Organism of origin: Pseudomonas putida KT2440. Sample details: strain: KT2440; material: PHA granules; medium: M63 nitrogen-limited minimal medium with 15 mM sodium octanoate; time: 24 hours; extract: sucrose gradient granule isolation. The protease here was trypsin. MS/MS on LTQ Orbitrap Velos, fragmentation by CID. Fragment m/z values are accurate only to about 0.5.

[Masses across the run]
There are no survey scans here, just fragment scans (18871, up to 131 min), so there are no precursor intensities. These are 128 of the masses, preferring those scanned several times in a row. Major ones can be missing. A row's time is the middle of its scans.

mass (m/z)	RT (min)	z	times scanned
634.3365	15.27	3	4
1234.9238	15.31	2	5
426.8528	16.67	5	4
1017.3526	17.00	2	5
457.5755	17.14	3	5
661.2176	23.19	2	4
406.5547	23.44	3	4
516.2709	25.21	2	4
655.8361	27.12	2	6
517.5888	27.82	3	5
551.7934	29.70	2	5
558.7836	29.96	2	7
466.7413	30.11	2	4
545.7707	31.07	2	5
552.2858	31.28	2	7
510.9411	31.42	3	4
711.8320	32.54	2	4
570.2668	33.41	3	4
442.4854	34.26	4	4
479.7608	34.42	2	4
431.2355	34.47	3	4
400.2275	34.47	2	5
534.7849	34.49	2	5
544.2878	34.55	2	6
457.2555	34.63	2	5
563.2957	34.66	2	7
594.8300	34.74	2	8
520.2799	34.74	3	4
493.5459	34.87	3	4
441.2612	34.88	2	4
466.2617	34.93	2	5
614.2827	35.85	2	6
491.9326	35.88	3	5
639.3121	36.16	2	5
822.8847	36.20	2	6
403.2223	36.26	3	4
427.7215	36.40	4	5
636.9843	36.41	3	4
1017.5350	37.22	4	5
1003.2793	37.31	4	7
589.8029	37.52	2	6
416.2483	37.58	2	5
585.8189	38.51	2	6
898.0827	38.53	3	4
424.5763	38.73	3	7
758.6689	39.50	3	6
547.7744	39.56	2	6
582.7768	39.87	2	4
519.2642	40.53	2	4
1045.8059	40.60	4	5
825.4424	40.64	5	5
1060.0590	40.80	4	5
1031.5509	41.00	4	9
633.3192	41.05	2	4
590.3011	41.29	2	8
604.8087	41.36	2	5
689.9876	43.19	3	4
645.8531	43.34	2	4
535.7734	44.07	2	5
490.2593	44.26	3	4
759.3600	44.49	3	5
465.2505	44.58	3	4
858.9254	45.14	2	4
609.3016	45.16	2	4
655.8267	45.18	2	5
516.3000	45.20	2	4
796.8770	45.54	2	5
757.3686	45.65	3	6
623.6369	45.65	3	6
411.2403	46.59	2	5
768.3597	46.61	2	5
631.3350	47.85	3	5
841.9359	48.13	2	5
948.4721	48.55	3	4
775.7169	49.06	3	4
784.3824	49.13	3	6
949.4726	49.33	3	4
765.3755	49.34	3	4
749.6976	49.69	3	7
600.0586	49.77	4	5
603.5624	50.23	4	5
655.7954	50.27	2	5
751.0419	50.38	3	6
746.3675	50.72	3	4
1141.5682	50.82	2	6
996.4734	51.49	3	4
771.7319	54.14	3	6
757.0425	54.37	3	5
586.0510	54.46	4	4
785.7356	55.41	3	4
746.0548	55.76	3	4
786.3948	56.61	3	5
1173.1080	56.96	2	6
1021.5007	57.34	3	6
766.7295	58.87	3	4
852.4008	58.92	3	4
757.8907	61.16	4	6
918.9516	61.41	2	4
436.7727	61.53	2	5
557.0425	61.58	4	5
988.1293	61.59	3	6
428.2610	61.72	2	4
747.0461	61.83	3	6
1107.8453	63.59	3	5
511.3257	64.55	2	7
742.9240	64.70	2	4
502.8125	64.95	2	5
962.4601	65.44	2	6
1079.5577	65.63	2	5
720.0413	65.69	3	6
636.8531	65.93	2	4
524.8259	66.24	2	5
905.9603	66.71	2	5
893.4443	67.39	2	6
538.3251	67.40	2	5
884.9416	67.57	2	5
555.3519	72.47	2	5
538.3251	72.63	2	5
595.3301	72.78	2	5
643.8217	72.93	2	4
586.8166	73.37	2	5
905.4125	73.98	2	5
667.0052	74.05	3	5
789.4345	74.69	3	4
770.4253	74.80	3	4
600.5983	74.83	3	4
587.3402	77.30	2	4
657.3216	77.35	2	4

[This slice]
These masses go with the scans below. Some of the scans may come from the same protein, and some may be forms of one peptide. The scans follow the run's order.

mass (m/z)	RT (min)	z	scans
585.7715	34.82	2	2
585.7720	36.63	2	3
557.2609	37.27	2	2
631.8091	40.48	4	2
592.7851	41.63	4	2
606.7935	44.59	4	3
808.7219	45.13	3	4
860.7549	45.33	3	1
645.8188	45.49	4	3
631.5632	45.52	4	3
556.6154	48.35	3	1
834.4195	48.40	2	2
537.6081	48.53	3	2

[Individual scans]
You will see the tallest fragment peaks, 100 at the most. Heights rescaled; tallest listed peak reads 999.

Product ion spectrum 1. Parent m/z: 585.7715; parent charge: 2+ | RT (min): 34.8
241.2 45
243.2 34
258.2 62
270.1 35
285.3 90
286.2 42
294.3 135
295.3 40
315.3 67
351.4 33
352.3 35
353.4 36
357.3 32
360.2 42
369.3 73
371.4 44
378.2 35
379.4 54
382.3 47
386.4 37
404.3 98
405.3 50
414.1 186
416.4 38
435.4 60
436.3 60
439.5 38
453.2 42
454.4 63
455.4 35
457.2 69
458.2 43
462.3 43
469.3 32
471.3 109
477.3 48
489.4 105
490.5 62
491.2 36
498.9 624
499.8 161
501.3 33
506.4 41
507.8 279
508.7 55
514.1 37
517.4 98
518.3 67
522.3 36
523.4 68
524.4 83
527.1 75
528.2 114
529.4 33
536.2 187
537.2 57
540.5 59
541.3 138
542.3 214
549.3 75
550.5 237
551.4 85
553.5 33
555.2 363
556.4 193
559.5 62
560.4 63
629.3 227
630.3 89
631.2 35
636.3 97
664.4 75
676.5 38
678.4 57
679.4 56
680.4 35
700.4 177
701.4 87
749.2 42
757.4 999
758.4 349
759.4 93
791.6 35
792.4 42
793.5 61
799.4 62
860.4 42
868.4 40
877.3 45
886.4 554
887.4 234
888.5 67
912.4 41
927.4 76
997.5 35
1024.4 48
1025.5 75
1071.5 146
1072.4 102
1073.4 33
Match: VGQEGAD(+57.02)YFK, 0.75
From: Poly granule-associated protein (PP_5008, Q88D20), if the peptide is right
Identified fragments:
285.3	b3
294.3	y2
414.1	b4
453.2	b5-H2O
457.2	y3
471.3	b5
498.9	y8-H2O++
507.8	y8++
536.2	y9++
542.3	b6
629.3	y4
630.3	y4 13C
700.4	y5
701.4	y5 13C
757.4	y6
758.4	y6 13C
860.4	b8-NH3
868.4	y7-H2O
877.3	b8
886.4	y7
887.4	y7 13C
997.5	y8-NH3
1024.4	b9
1071.5	y9
1072.4	y9 13C

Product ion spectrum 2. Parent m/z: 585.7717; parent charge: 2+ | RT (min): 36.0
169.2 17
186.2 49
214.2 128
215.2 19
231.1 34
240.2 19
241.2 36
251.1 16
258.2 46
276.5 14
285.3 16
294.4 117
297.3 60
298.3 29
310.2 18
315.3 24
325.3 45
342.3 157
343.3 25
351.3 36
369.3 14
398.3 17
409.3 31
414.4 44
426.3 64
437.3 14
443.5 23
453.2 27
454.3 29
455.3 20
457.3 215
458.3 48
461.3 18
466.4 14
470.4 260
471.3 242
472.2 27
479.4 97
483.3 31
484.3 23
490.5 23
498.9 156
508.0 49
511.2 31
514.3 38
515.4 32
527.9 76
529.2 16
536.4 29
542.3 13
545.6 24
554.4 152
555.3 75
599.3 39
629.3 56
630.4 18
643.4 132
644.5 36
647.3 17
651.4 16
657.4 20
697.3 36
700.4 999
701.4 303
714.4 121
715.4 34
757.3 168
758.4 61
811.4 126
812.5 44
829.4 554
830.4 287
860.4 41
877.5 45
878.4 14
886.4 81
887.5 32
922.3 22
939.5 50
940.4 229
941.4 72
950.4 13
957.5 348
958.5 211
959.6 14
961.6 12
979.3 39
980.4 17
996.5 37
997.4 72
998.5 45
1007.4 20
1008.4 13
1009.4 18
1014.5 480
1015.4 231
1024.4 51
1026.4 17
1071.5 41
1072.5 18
Match: unidentified

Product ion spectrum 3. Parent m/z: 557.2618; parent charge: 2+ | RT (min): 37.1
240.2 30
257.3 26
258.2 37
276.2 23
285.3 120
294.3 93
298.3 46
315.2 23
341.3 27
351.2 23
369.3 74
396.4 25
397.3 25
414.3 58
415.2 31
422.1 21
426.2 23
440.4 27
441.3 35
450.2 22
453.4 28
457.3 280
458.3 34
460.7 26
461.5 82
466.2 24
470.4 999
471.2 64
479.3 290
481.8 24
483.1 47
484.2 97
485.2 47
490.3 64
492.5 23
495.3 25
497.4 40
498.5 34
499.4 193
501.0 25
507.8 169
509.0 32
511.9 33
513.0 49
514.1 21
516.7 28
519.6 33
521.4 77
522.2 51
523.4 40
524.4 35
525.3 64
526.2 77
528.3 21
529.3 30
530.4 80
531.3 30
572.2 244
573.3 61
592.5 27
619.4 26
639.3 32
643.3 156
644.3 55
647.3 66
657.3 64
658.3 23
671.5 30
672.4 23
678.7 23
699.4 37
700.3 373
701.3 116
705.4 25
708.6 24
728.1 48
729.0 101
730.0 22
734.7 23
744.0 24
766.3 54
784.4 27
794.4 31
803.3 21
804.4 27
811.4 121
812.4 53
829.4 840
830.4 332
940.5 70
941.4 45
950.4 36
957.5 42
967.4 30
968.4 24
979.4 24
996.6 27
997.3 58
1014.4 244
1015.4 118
Match: VGQEGADYFK, 0.99
From: Poly granule-associated protein (PP_5008, Q88D20)
Identified fragments:
276.2	y2-H2O
285.3	b3
294.3	y2
397.3	b4-NH3
414.3	b4
457.3	y3
458.3	y3 13C
470.4	y8-H2O++
479.3	y8++
507.8	y9++
572.2	y4
573.3	y4 13C
639.3	b7-H2O
643.3	y5
644.3	y5 13C
657.3	b7
658.3	b7 13C
700.3	y6
701.3	y6 13C
803.3	b8-NH3
811.4	y7-H2O
829.4	y7
830.4	y7 13C
950.4	b9-NH3
957.5	y8
967.4	b9
1014.4	y9
1015.4	y9 13C

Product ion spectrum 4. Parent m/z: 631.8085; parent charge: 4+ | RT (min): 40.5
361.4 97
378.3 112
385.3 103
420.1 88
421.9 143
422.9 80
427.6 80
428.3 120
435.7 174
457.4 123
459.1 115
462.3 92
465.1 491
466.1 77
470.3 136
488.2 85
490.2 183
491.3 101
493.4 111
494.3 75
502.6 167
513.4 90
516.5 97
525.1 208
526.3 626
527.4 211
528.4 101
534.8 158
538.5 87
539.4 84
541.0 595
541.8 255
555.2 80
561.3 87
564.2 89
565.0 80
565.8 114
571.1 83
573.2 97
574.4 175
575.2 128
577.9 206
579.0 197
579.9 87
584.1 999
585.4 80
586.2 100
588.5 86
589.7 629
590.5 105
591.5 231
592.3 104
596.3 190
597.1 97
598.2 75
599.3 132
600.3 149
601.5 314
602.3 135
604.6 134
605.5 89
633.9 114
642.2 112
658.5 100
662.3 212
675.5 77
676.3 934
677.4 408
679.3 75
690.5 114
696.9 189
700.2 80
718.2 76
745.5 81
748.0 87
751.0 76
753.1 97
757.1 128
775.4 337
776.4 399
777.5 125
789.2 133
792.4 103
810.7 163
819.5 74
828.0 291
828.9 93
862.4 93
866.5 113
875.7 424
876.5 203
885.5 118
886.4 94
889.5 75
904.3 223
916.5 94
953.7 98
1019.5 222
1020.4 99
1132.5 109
Match: RIDKELDAAN(+0.98)HQLDEVGEEVSR, 0.80; RIDKELDAANHQ(+0.98)LDEVGEEVSR, 0.15
From: Poly granule-associated protein (PP_5008, Q88D20)
Identified fragments (top candidate):
361.4	y3
378.3	b6++
435.7	b7++
465.1	b12+++
513.4	b4
541.0	b14+++
584.1	b15+++
676.3	y6
677.4	y6 13C
696.9	b12++
757.1	y13++
775.4	y7
792.4	y14++
828.0	y15++
875.7	b15++
885.5	y16++
953.7	b17++
1019.5	y9
1020.4	y9 13C
1132.5	y10

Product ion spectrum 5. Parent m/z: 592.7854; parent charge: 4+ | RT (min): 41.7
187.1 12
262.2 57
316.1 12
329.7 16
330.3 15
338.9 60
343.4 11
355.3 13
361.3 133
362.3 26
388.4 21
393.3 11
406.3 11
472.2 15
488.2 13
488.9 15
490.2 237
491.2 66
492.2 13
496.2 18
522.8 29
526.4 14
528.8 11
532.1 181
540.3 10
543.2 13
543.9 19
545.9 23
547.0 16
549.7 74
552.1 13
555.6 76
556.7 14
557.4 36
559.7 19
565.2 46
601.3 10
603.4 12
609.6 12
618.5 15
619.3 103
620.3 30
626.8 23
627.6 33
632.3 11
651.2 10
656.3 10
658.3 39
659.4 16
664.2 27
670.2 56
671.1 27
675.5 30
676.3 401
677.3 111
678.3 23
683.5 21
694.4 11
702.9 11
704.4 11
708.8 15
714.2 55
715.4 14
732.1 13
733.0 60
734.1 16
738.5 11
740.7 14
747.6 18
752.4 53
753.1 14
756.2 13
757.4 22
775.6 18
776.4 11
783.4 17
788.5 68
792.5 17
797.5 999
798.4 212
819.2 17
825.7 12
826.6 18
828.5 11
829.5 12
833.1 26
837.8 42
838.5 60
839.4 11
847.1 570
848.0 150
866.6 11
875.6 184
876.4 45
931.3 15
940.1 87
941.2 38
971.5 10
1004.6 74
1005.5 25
Match: IDKELDAAN(+0.98)HQLDEVGEEVSR, 0.80; IDKELDAANHQ(+0.98)LDEVGEEVSR, 0.05
From: Poly granule-associated protein (PP_5008, Q88D20)
Identified fragments (top candidate):
262.2	y2
361.3	y3
362.3	y3 13C
388.4	y7++
490.2	y4
491.2	y4 13C
532.1	b14+++
619.3	y5
620.3	y5 13C
658.3	y6-H2O
659.4	y6-H2O 13C
675.5	b12++
676.3	y6
677.3	y6 13C
733.0	b13++
797.5	b14++
847.1	b15++
875.6	b16++
940.1	b17++
1004.6	b18++

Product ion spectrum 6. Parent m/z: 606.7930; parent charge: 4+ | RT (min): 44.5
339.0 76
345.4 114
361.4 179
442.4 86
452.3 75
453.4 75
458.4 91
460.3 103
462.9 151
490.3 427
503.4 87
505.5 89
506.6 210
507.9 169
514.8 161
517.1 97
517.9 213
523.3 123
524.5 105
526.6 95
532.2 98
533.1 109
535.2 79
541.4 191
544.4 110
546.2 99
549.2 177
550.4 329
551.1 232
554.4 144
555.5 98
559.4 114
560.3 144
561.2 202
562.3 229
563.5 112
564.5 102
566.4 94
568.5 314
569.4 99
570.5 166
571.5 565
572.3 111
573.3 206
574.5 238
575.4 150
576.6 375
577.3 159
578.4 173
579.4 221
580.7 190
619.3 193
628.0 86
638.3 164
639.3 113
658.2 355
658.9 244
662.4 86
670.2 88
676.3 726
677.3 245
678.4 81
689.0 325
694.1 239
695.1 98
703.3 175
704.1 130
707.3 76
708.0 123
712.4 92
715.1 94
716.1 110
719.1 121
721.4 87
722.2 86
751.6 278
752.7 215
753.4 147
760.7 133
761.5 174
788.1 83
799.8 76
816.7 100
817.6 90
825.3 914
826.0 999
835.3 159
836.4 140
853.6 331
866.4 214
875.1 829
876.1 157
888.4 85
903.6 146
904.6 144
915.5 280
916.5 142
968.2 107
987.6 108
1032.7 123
Match: no reliable match

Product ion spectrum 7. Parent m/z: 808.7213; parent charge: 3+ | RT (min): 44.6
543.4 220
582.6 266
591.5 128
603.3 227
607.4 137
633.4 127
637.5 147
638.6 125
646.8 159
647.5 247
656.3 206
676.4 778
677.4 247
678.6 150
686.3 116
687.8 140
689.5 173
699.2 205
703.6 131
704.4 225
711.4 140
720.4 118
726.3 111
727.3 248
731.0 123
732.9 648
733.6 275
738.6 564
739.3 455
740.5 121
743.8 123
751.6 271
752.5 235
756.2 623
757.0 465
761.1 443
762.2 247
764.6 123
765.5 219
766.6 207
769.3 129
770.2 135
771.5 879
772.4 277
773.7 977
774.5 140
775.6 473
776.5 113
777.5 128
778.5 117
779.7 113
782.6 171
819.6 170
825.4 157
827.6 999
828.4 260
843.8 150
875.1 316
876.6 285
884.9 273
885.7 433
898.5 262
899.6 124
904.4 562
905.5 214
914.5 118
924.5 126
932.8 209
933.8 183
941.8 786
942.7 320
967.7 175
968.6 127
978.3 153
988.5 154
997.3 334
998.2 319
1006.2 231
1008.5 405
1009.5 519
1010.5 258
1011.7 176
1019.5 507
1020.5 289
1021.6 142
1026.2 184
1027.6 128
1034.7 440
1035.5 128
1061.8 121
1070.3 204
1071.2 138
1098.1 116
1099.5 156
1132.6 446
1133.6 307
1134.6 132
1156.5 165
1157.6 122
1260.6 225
Match: IDKE(+57.02)LDAANHQLDEVGEEVSR, 0.30; ID(+57.02)KELDAANHQLDEVGEEVSR, 0.20; (+57.02)-IDKELDAANHQLDEVGEEVSR, 0.10; IDK(+57.02)ELDAANHQLDEVGEEVSR, 0.10
From: Poly granule-associated protein (PP_5008, Q88D20), if the peptide is right
Identified fragments (top candidate):
543.4	b4
676.4	y6
677.4	y6 13C
703.6	b12++
732.9	y19+++
756.2	y13++
761.1	b13++
771.5	b6
772.4	b6 13C
775.6	y7
776.5	y7 13C
825.4	b14++ or b7-NH3
827.6	y15++
875.1	b15++
884.9	y16++
904.4	y8
905.5	y8 13C
941.8	y17++
1009.5	b9-H2O
1019.5	y9
1020.5	y9 13C
1027.6	b9
1034.7	y18++
1132.6	y10
1133.6	y10 13C
1260.6	y11

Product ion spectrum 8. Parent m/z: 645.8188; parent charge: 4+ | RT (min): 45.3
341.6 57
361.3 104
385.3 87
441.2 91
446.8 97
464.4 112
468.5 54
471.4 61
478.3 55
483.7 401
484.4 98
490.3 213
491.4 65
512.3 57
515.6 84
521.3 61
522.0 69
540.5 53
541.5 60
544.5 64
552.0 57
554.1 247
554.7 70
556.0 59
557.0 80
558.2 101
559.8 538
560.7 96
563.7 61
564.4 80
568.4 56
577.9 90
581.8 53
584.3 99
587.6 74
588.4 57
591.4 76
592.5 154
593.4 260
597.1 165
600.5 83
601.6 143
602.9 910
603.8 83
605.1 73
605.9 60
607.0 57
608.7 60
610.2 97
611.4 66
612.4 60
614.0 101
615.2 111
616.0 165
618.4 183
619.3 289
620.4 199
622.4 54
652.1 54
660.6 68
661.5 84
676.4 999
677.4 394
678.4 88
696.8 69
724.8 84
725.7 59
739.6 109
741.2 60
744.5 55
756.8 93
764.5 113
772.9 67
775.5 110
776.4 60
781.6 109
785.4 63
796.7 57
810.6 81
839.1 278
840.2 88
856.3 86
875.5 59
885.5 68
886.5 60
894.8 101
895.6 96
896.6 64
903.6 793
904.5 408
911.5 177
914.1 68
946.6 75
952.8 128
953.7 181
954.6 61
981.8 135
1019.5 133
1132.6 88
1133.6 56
Match: RIDKELD(+57.02)AANHQLDEVGEEVSR, 0.15; RIDKE(+57.02)LDAANHQLDEVGEEVSR, 0.15; (+57.02)-RIDKELDAANHQLDEVGEEVSR, 0.15; RIDKELDAANH(+57.02)QLDEVGEEVSR, 0.10
From: Poly granule-associated protein (PP_5008, Q88D20), if the peptide is right
Identified fragments (top candidate):
361.3	y3
385.3	b3
464.4	b7++
483.7	b12+++
490.3	y4
491.4	y4 13C
559.8	b14+++
592.5	b10++
602.9	b15+++
619.3	y5
676.4	y6
677.4	y6 13C
775.5	y7
776.4	y7 13C
781.6	b13++
839.1	b14++
903.6	b15++
981.8	b17++
1019.5	y9
1132.6	y10
1133.6	y10 13C

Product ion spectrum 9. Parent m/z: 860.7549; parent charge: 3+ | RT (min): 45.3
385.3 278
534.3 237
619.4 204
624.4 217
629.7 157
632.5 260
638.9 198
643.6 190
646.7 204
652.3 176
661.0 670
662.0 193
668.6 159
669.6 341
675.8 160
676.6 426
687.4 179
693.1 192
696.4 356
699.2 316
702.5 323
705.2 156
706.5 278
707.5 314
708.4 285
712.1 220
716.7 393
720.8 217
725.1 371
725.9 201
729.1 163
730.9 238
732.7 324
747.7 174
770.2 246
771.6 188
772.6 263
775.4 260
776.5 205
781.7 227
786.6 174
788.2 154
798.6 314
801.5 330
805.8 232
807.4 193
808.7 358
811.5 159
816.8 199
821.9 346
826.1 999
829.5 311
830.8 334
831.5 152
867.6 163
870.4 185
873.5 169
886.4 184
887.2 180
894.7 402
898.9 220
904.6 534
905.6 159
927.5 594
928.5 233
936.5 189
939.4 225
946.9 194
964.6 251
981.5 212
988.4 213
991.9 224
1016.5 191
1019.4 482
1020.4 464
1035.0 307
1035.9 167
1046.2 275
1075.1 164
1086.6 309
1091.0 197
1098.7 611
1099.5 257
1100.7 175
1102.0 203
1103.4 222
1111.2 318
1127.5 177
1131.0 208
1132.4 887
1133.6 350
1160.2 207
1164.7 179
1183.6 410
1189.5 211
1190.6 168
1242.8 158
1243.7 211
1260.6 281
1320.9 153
Match: RIDKELD(+57.02)AANHQLDEVGEEVSR, 0.40; RIDKE(+57.02)LDAANHQLDEVGEEVSR, 0.10; (+57.02)-RIDKELDAANHQLDEVGEEVSR, 0.10; RIDK(+57.02)ELDAANHQLDEVGEEVSR, 0.05
From: Poly granule-associated protein (PP_5008, Q88D20), if the peptide is right
Identified fragments (top candidate):
385.3	b3
619.4	y5
624.4	b5-H2O
661.0	b11++
676.6	y6
699.2	y12++
725.1	b12++
732.7	y19+++
775.4	y7
781.7	b13++
904.6	y8
905.6	y8 13C
927.5	b7
928.5	b7 13C
981.5	b17++ or b8-NH3
1019.4	y9
1046.2	b18++
1098.7	y19++
1132.4	y10
1133.6	y10 13C
1160.2	b20++
1183.6	b10
1260.6	y11

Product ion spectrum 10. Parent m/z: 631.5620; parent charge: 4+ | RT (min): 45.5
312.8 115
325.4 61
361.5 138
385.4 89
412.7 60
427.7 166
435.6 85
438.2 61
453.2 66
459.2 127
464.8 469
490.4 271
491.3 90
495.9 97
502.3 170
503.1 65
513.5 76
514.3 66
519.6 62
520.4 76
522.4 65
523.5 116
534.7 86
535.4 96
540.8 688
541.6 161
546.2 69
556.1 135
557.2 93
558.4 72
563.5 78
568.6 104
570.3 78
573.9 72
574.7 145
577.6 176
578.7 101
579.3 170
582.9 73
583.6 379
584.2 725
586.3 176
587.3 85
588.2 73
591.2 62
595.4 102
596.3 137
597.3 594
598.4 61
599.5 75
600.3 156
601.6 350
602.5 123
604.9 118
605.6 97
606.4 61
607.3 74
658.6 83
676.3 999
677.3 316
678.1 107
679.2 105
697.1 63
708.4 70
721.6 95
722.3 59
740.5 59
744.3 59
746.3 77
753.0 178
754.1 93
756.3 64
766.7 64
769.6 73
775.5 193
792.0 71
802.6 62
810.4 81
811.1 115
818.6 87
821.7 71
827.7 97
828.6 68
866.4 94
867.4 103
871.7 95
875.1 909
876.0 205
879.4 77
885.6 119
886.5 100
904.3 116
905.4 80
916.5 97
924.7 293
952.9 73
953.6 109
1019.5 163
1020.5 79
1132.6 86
Match: RIDKELDAANHQLDEVGEEVSR, 0.99
From: Poly granule-associated protein (PP_5008, Q88D20)
Identified fragments:
361.5	y3
385.4	b3
464.8	b12+++
490.4	y4
491.3	y4 13C
513.5	b4
540.8	b14+++
676.3	y6
677.3	y6 13C
753.0	b13++
756.3	y13++
775.5	y7
792.0	y14++
827.7	y15++
875.1	b15++
924.7	b16++
1019.5	y9
1020.5	y9 13C
1132.6	y10

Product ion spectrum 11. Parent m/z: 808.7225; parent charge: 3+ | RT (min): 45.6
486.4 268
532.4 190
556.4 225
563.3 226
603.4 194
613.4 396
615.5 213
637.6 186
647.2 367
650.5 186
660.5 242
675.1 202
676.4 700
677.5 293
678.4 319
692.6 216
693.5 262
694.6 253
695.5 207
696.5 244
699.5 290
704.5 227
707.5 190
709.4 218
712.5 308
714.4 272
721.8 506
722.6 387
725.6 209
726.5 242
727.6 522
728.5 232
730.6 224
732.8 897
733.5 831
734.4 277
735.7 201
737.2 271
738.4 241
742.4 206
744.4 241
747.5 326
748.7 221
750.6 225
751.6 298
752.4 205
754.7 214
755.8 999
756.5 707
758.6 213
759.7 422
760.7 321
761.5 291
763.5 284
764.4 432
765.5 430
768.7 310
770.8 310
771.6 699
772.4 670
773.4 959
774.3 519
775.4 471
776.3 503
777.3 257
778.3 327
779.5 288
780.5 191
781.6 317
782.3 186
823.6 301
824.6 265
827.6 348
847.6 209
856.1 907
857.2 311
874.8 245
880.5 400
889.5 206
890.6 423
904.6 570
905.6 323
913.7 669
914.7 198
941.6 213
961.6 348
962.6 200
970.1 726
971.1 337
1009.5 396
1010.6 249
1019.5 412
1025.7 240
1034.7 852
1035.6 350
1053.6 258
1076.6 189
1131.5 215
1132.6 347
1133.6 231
Match: IDKELD(+57.02)AANHQLDEVGEEVSR, 0.40; IDKE(+57.02)LDAANHQLDEVGEEVSR, 0.10; (+57.02)-IDKELDAANHQLDEVGEEVSR, 0.05; IDKELDAANH(+57.02)QLDEVGEEVSR, 0.05
From: Poly granule-associated protein (PP_5008, Q88D20), if the peptide is right
Identified fragments (top candidate):
486.4	b4
647.2	b11++ or y17+++
676.4	y6
677.5	y6 13C
699.5	y12++
756.5	y13++
771.6	b6
827.6	y15++
904.6	y8
905.6	y8 13C
913.7	y16++ or b8
970.1	y17++
1019.5	y9
1034.7	y18++
1132.6	y10
1133.6	y10 13C

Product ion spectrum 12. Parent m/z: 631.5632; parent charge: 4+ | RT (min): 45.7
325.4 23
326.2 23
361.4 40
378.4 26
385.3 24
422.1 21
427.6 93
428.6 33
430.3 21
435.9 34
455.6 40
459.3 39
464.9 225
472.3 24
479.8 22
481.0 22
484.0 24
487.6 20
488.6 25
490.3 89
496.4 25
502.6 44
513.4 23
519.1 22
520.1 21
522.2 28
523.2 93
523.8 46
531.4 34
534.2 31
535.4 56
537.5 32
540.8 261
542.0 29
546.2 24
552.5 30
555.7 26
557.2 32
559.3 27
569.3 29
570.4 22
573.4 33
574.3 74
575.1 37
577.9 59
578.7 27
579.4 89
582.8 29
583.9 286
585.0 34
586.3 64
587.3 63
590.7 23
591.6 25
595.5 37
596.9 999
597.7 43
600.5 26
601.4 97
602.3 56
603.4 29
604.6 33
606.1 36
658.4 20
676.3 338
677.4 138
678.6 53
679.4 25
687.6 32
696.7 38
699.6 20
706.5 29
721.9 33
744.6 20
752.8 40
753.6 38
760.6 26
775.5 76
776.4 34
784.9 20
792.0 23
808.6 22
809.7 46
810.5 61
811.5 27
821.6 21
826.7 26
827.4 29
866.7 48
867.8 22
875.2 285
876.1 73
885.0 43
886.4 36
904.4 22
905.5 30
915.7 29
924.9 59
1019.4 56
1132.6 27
Same precursor as scan 10 and at about the same time. The peaks in common include scan 10's b12+++, b14+++, b15++, y4, y6, y7, y9 and y10.
Match: RIDKELDAANHQLDEVGEEVSR, 0.99
From: Poly granule-associated protein (PP_5008, Q88D20)
Identified fragments:
385.3	b3
464.9	b12+++
490.3	y4
513.4	b4
540.8	b14+++
583.9	b15+++
601.4	y5-H2O
676.3	y6
677.4	y6 13C
775.5	y7
776.4	y7 13C
875.2	b15++
904.4	y8
1019.4	y9
1132.6	y10

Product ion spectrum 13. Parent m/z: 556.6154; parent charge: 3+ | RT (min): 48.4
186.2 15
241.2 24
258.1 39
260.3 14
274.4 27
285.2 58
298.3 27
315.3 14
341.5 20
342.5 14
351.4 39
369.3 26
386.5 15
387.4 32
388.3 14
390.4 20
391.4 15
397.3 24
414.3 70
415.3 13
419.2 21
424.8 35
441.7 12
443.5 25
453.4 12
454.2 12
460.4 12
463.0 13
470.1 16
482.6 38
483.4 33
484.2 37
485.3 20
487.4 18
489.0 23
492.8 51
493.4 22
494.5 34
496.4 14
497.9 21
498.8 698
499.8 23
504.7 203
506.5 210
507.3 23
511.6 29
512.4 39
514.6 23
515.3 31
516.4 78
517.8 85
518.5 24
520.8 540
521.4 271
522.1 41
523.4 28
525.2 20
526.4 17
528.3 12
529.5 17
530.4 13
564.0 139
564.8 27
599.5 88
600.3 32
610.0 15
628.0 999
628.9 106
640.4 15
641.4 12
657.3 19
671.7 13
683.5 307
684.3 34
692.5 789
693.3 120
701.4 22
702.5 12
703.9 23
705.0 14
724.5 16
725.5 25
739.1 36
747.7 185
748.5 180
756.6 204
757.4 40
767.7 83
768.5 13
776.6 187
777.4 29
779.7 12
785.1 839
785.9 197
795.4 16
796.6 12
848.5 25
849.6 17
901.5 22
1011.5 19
Compared with scan 3, the neutral mass is about 554.32 Da heavier. Recurring here: scan 3's b3 and b4. Moved by the same mass, divided by the ion's charge: scan 3's y2 to 848.5 (y6 here), y8++ to 756.6 (y12++ here), y9++ to 785.1 (y13++ here).
Match: VGQEGADYFK(+57.02)ELVR, 0.80; VGQEGADYFKE(+57.02)LVR, 0.10
From: Poly granule-associated protein (PP_5008, Q88D20)
Identified fragments (top candidate):
274.4	y2
285.2	b3
369.3	y3-H2O
387.4	y3
414.3	b4
415.3	b4 13C
504.7	y12+++
506.5	y7++
516.4	y4
517.8	y13-H2O+++
564.0	y8++
599.5	y9++
628.0	y10++
683.5	y11-H2O++ or y5-H2O
692.5	y11++
701.4	y5
702.5	y5 13C
747.7	b13++ or y12-H2O++
756.6	y12++
785.1	y13++
848.5	y6
849.6	y6 13C

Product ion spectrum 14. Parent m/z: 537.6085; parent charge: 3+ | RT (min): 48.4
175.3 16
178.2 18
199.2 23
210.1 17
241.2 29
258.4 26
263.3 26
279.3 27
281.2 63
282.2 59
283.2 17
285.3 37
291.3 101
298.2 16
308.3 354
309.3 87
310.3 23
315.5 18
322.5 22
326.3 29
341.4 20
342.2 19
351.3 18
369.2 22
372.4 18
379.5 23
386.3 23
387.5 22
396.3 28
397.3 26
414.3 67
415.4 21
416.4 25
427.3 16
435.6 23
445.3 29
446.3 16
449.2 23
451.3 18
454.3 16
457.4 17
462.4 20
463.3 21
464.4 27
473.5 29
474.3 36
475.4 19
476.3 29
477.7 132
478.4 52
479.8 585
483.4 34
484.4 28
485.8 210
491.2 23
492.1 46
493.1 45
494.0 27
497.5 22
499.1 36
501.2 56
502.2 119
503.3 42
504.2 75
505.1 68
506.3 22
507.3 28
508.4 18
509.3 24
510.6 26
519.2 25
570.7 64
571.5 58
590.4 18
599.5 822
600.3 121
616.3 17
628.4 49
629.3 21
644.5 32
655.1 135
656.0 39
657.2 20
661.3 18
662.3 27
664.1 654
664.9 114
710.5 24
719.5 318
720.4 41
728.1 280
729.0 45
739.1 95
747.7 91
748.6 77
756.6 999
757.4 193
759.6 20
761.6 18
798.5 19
Compared with scan 3, this peptide measures about 497.29 Da heavier. Recurring here: scan 3's b4 and b7. Shifted by that mass, divided by the ion's charge: scan 3's y8++ to 728.1 (y12++ here), y9++ to 756.6 (y13++ here).
Match: VGQEGADYFKELVR, 0.99
From: Poly granule-associated protein (PP_5008, Q88D20)
Identified fragments:
414.3	b4
415.4	b4 13C
477.7	y7++
485.8	y12+++
599.5	y10++
644.5	y5
655.1	y11-H2O++
657.2	b7
664.1	y11++
728.1	y12++
756.6	y13++

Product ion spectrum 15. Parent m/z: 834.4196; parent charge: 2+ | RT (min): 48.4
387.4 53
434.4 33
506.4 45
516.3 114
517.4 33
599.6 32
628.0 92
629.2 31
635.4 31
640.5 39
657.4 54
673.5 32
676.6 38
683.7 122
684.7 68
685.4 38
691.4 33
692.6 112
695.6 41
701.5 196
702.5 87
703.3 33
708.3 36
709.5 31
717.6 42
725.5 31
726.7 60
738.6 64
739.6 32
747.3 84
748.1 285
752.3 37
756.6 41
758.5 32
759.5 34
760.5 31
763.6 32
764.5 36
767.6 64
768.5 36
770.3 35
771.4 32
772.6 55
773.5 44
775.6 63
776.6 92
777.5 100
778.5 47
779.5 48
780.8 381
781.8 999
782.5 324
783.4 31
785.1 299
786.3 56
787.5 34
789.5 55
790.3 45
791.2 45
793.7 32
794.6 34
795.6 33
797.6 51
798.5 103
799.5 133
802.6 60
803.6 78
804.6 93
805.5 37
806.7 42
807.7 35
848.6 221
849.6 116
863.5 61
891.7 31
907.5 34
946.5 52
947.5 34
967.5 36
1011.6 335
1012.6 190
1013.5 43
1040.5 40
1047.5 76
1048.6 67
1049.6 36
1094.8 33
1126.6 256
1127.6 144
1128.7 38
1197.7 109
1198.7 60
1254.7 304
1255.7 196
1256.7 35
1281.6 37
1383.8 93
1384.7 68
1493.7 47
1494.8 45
Compared with scan 14, the neutral mass is about 57.02 Da heavier. The peaks in common include scan 14's b7. Moved by the same mass, divided by the ion's charge: that scan's y5 to 701.5, y10++ to 628.0, y11++ to 692.6, y13++ to 785.1.
Match: VGQEGADYFK(+57.02)ELVR, 0.75; VGQEGADYFKE(+57.02)LVR, 0.15
From: Poly granule-associated protein (PP_5008, Q88D20)
Identified fragments (top candidate):
387.4	y3
516.3	y4
517.4	y4 13C
628.0	y10++
657.4	b7
692.6	y11++
701.5	y5
702.5	y5 13C
785.1	y13++
848.6	y6
849.6	y6 13C
967.5	b9
1011.6	y7
1012.6	y7 13C
1126.6	y8
1127.6	y8 13C
1197.7	y9
1198.7	y9 13C
1254.7	y10
1255.7	y10 13C
1281.6	b11
1383.8	y11
1384.7	y11 13C

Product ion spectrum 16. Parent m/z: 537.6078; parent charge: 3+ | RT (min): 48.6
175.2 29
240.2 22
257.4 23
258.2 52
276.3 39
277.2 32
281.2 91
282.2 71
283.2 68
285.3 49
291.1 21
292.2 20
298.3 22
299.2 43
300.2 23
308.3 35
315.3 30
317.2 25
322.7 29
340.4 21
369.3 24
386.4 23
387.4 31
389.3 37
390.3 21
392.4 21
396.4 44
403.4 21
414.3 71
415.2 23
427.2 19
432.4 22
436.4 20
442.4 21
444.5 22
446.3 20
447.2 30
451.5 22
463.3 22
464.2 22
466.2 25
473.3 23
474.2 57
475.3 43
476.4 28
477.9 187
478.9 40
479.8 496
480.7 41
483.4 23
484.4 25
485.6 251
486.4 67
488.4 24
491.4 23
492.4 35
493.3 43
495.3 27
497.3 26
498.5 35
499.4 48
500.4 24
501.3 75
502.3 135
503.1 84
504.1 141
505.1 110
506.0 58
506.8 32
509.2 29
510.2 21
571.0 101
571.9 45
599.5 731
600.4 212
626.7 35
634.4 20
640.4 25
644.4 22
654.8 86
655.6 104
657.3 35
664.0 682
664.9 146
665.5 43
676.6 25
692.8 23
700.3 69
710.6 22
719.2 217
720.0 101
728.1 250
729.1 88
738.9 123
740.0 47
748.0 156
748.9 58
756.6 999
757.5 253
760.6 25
Same precursor as scan 14 and at about the same time. Recurring here: scan 14's b7, y5, y7++, y10++, y11++, y12++ and y13++.
Match: VGQEGADYFKELVR, 0.99
From: Poly granule-associated protein (PP_5008, Q88D20)
Identified fragments:
175.2	y1
477.9	y7++
479.8	y12-H2O+++ or b13+++
571.0	y9++
599.5	y10++
644.4	y5
657.3	b7
664.0	y11++
719.2	b13++ or y12-H2O++
728.1	y12++
756.6	y13++

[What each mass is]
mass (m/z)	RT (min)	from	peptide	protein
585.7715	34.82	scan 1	VGQEGAD(+57.02)YFK (uncertain)	Poly granule-associated protein (Q88D20), if the peptide is right
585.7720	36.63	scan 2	unassigned	-
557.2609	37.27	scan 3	VGQEGADYFK	Poly granule-associated protein (Q88D20)
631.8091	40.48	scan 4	RIDKELDAAN(+0.98)HQLDEVGEEVSR (site uncertain)	Poly granule-associated protein (Q88D20)
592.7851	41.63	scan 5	IDKELDAAN(+0.98)HQLDEVGEEVSR (site uncertain)	Poly granule-associated protein (Q88D20)
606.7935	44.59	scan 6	unassigned	-
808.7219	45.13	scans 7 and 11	IDKELD(+57.02)AANHQLDEVGEEVSR (only a guess)	Poly granule-associated protein (Q88D20), if the peptide is right
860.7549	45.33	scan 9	RIDKELD(+57.02)AANHQLDEVGEEVSR (only a guess)	Poly granule-associated protein (Q88D20), if the peptide is right
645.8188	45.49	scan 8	RIDKELD(+57.02)AANHQLDEVGEEVSR (only a guess)	Poly granule-associated protein (Q88D20), if the peptide is right
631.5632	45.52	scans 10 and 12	RIDKELDAANHQLDEVGEEVSR	Poly granule-associated protein (Q88D20)
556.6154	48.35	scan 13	VGQEGADYFK(+57.02)ELVR (site uncertain)	Poly granule-associated protein (Q88D20)
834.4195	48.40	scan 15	VGQEGADYFK(+57.02)ELVR (site uncertain)	Poly granule-associated protein (Q88D20)
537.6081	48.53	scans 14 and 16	VGQEGADYFKELVR	Poly granule-associated protein (Q88D20)

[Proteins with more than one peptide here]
- Scans 3, 4, 5, 10, 12, 13, 14, 15 and 16: 4 peptides of Poly granule-associated protein (PP_5008, Q88D20). These scans cover residues 37-50 and 62-83 of its 139 residues. Scans 1, 7, 8, 9 and 11 may belong here too.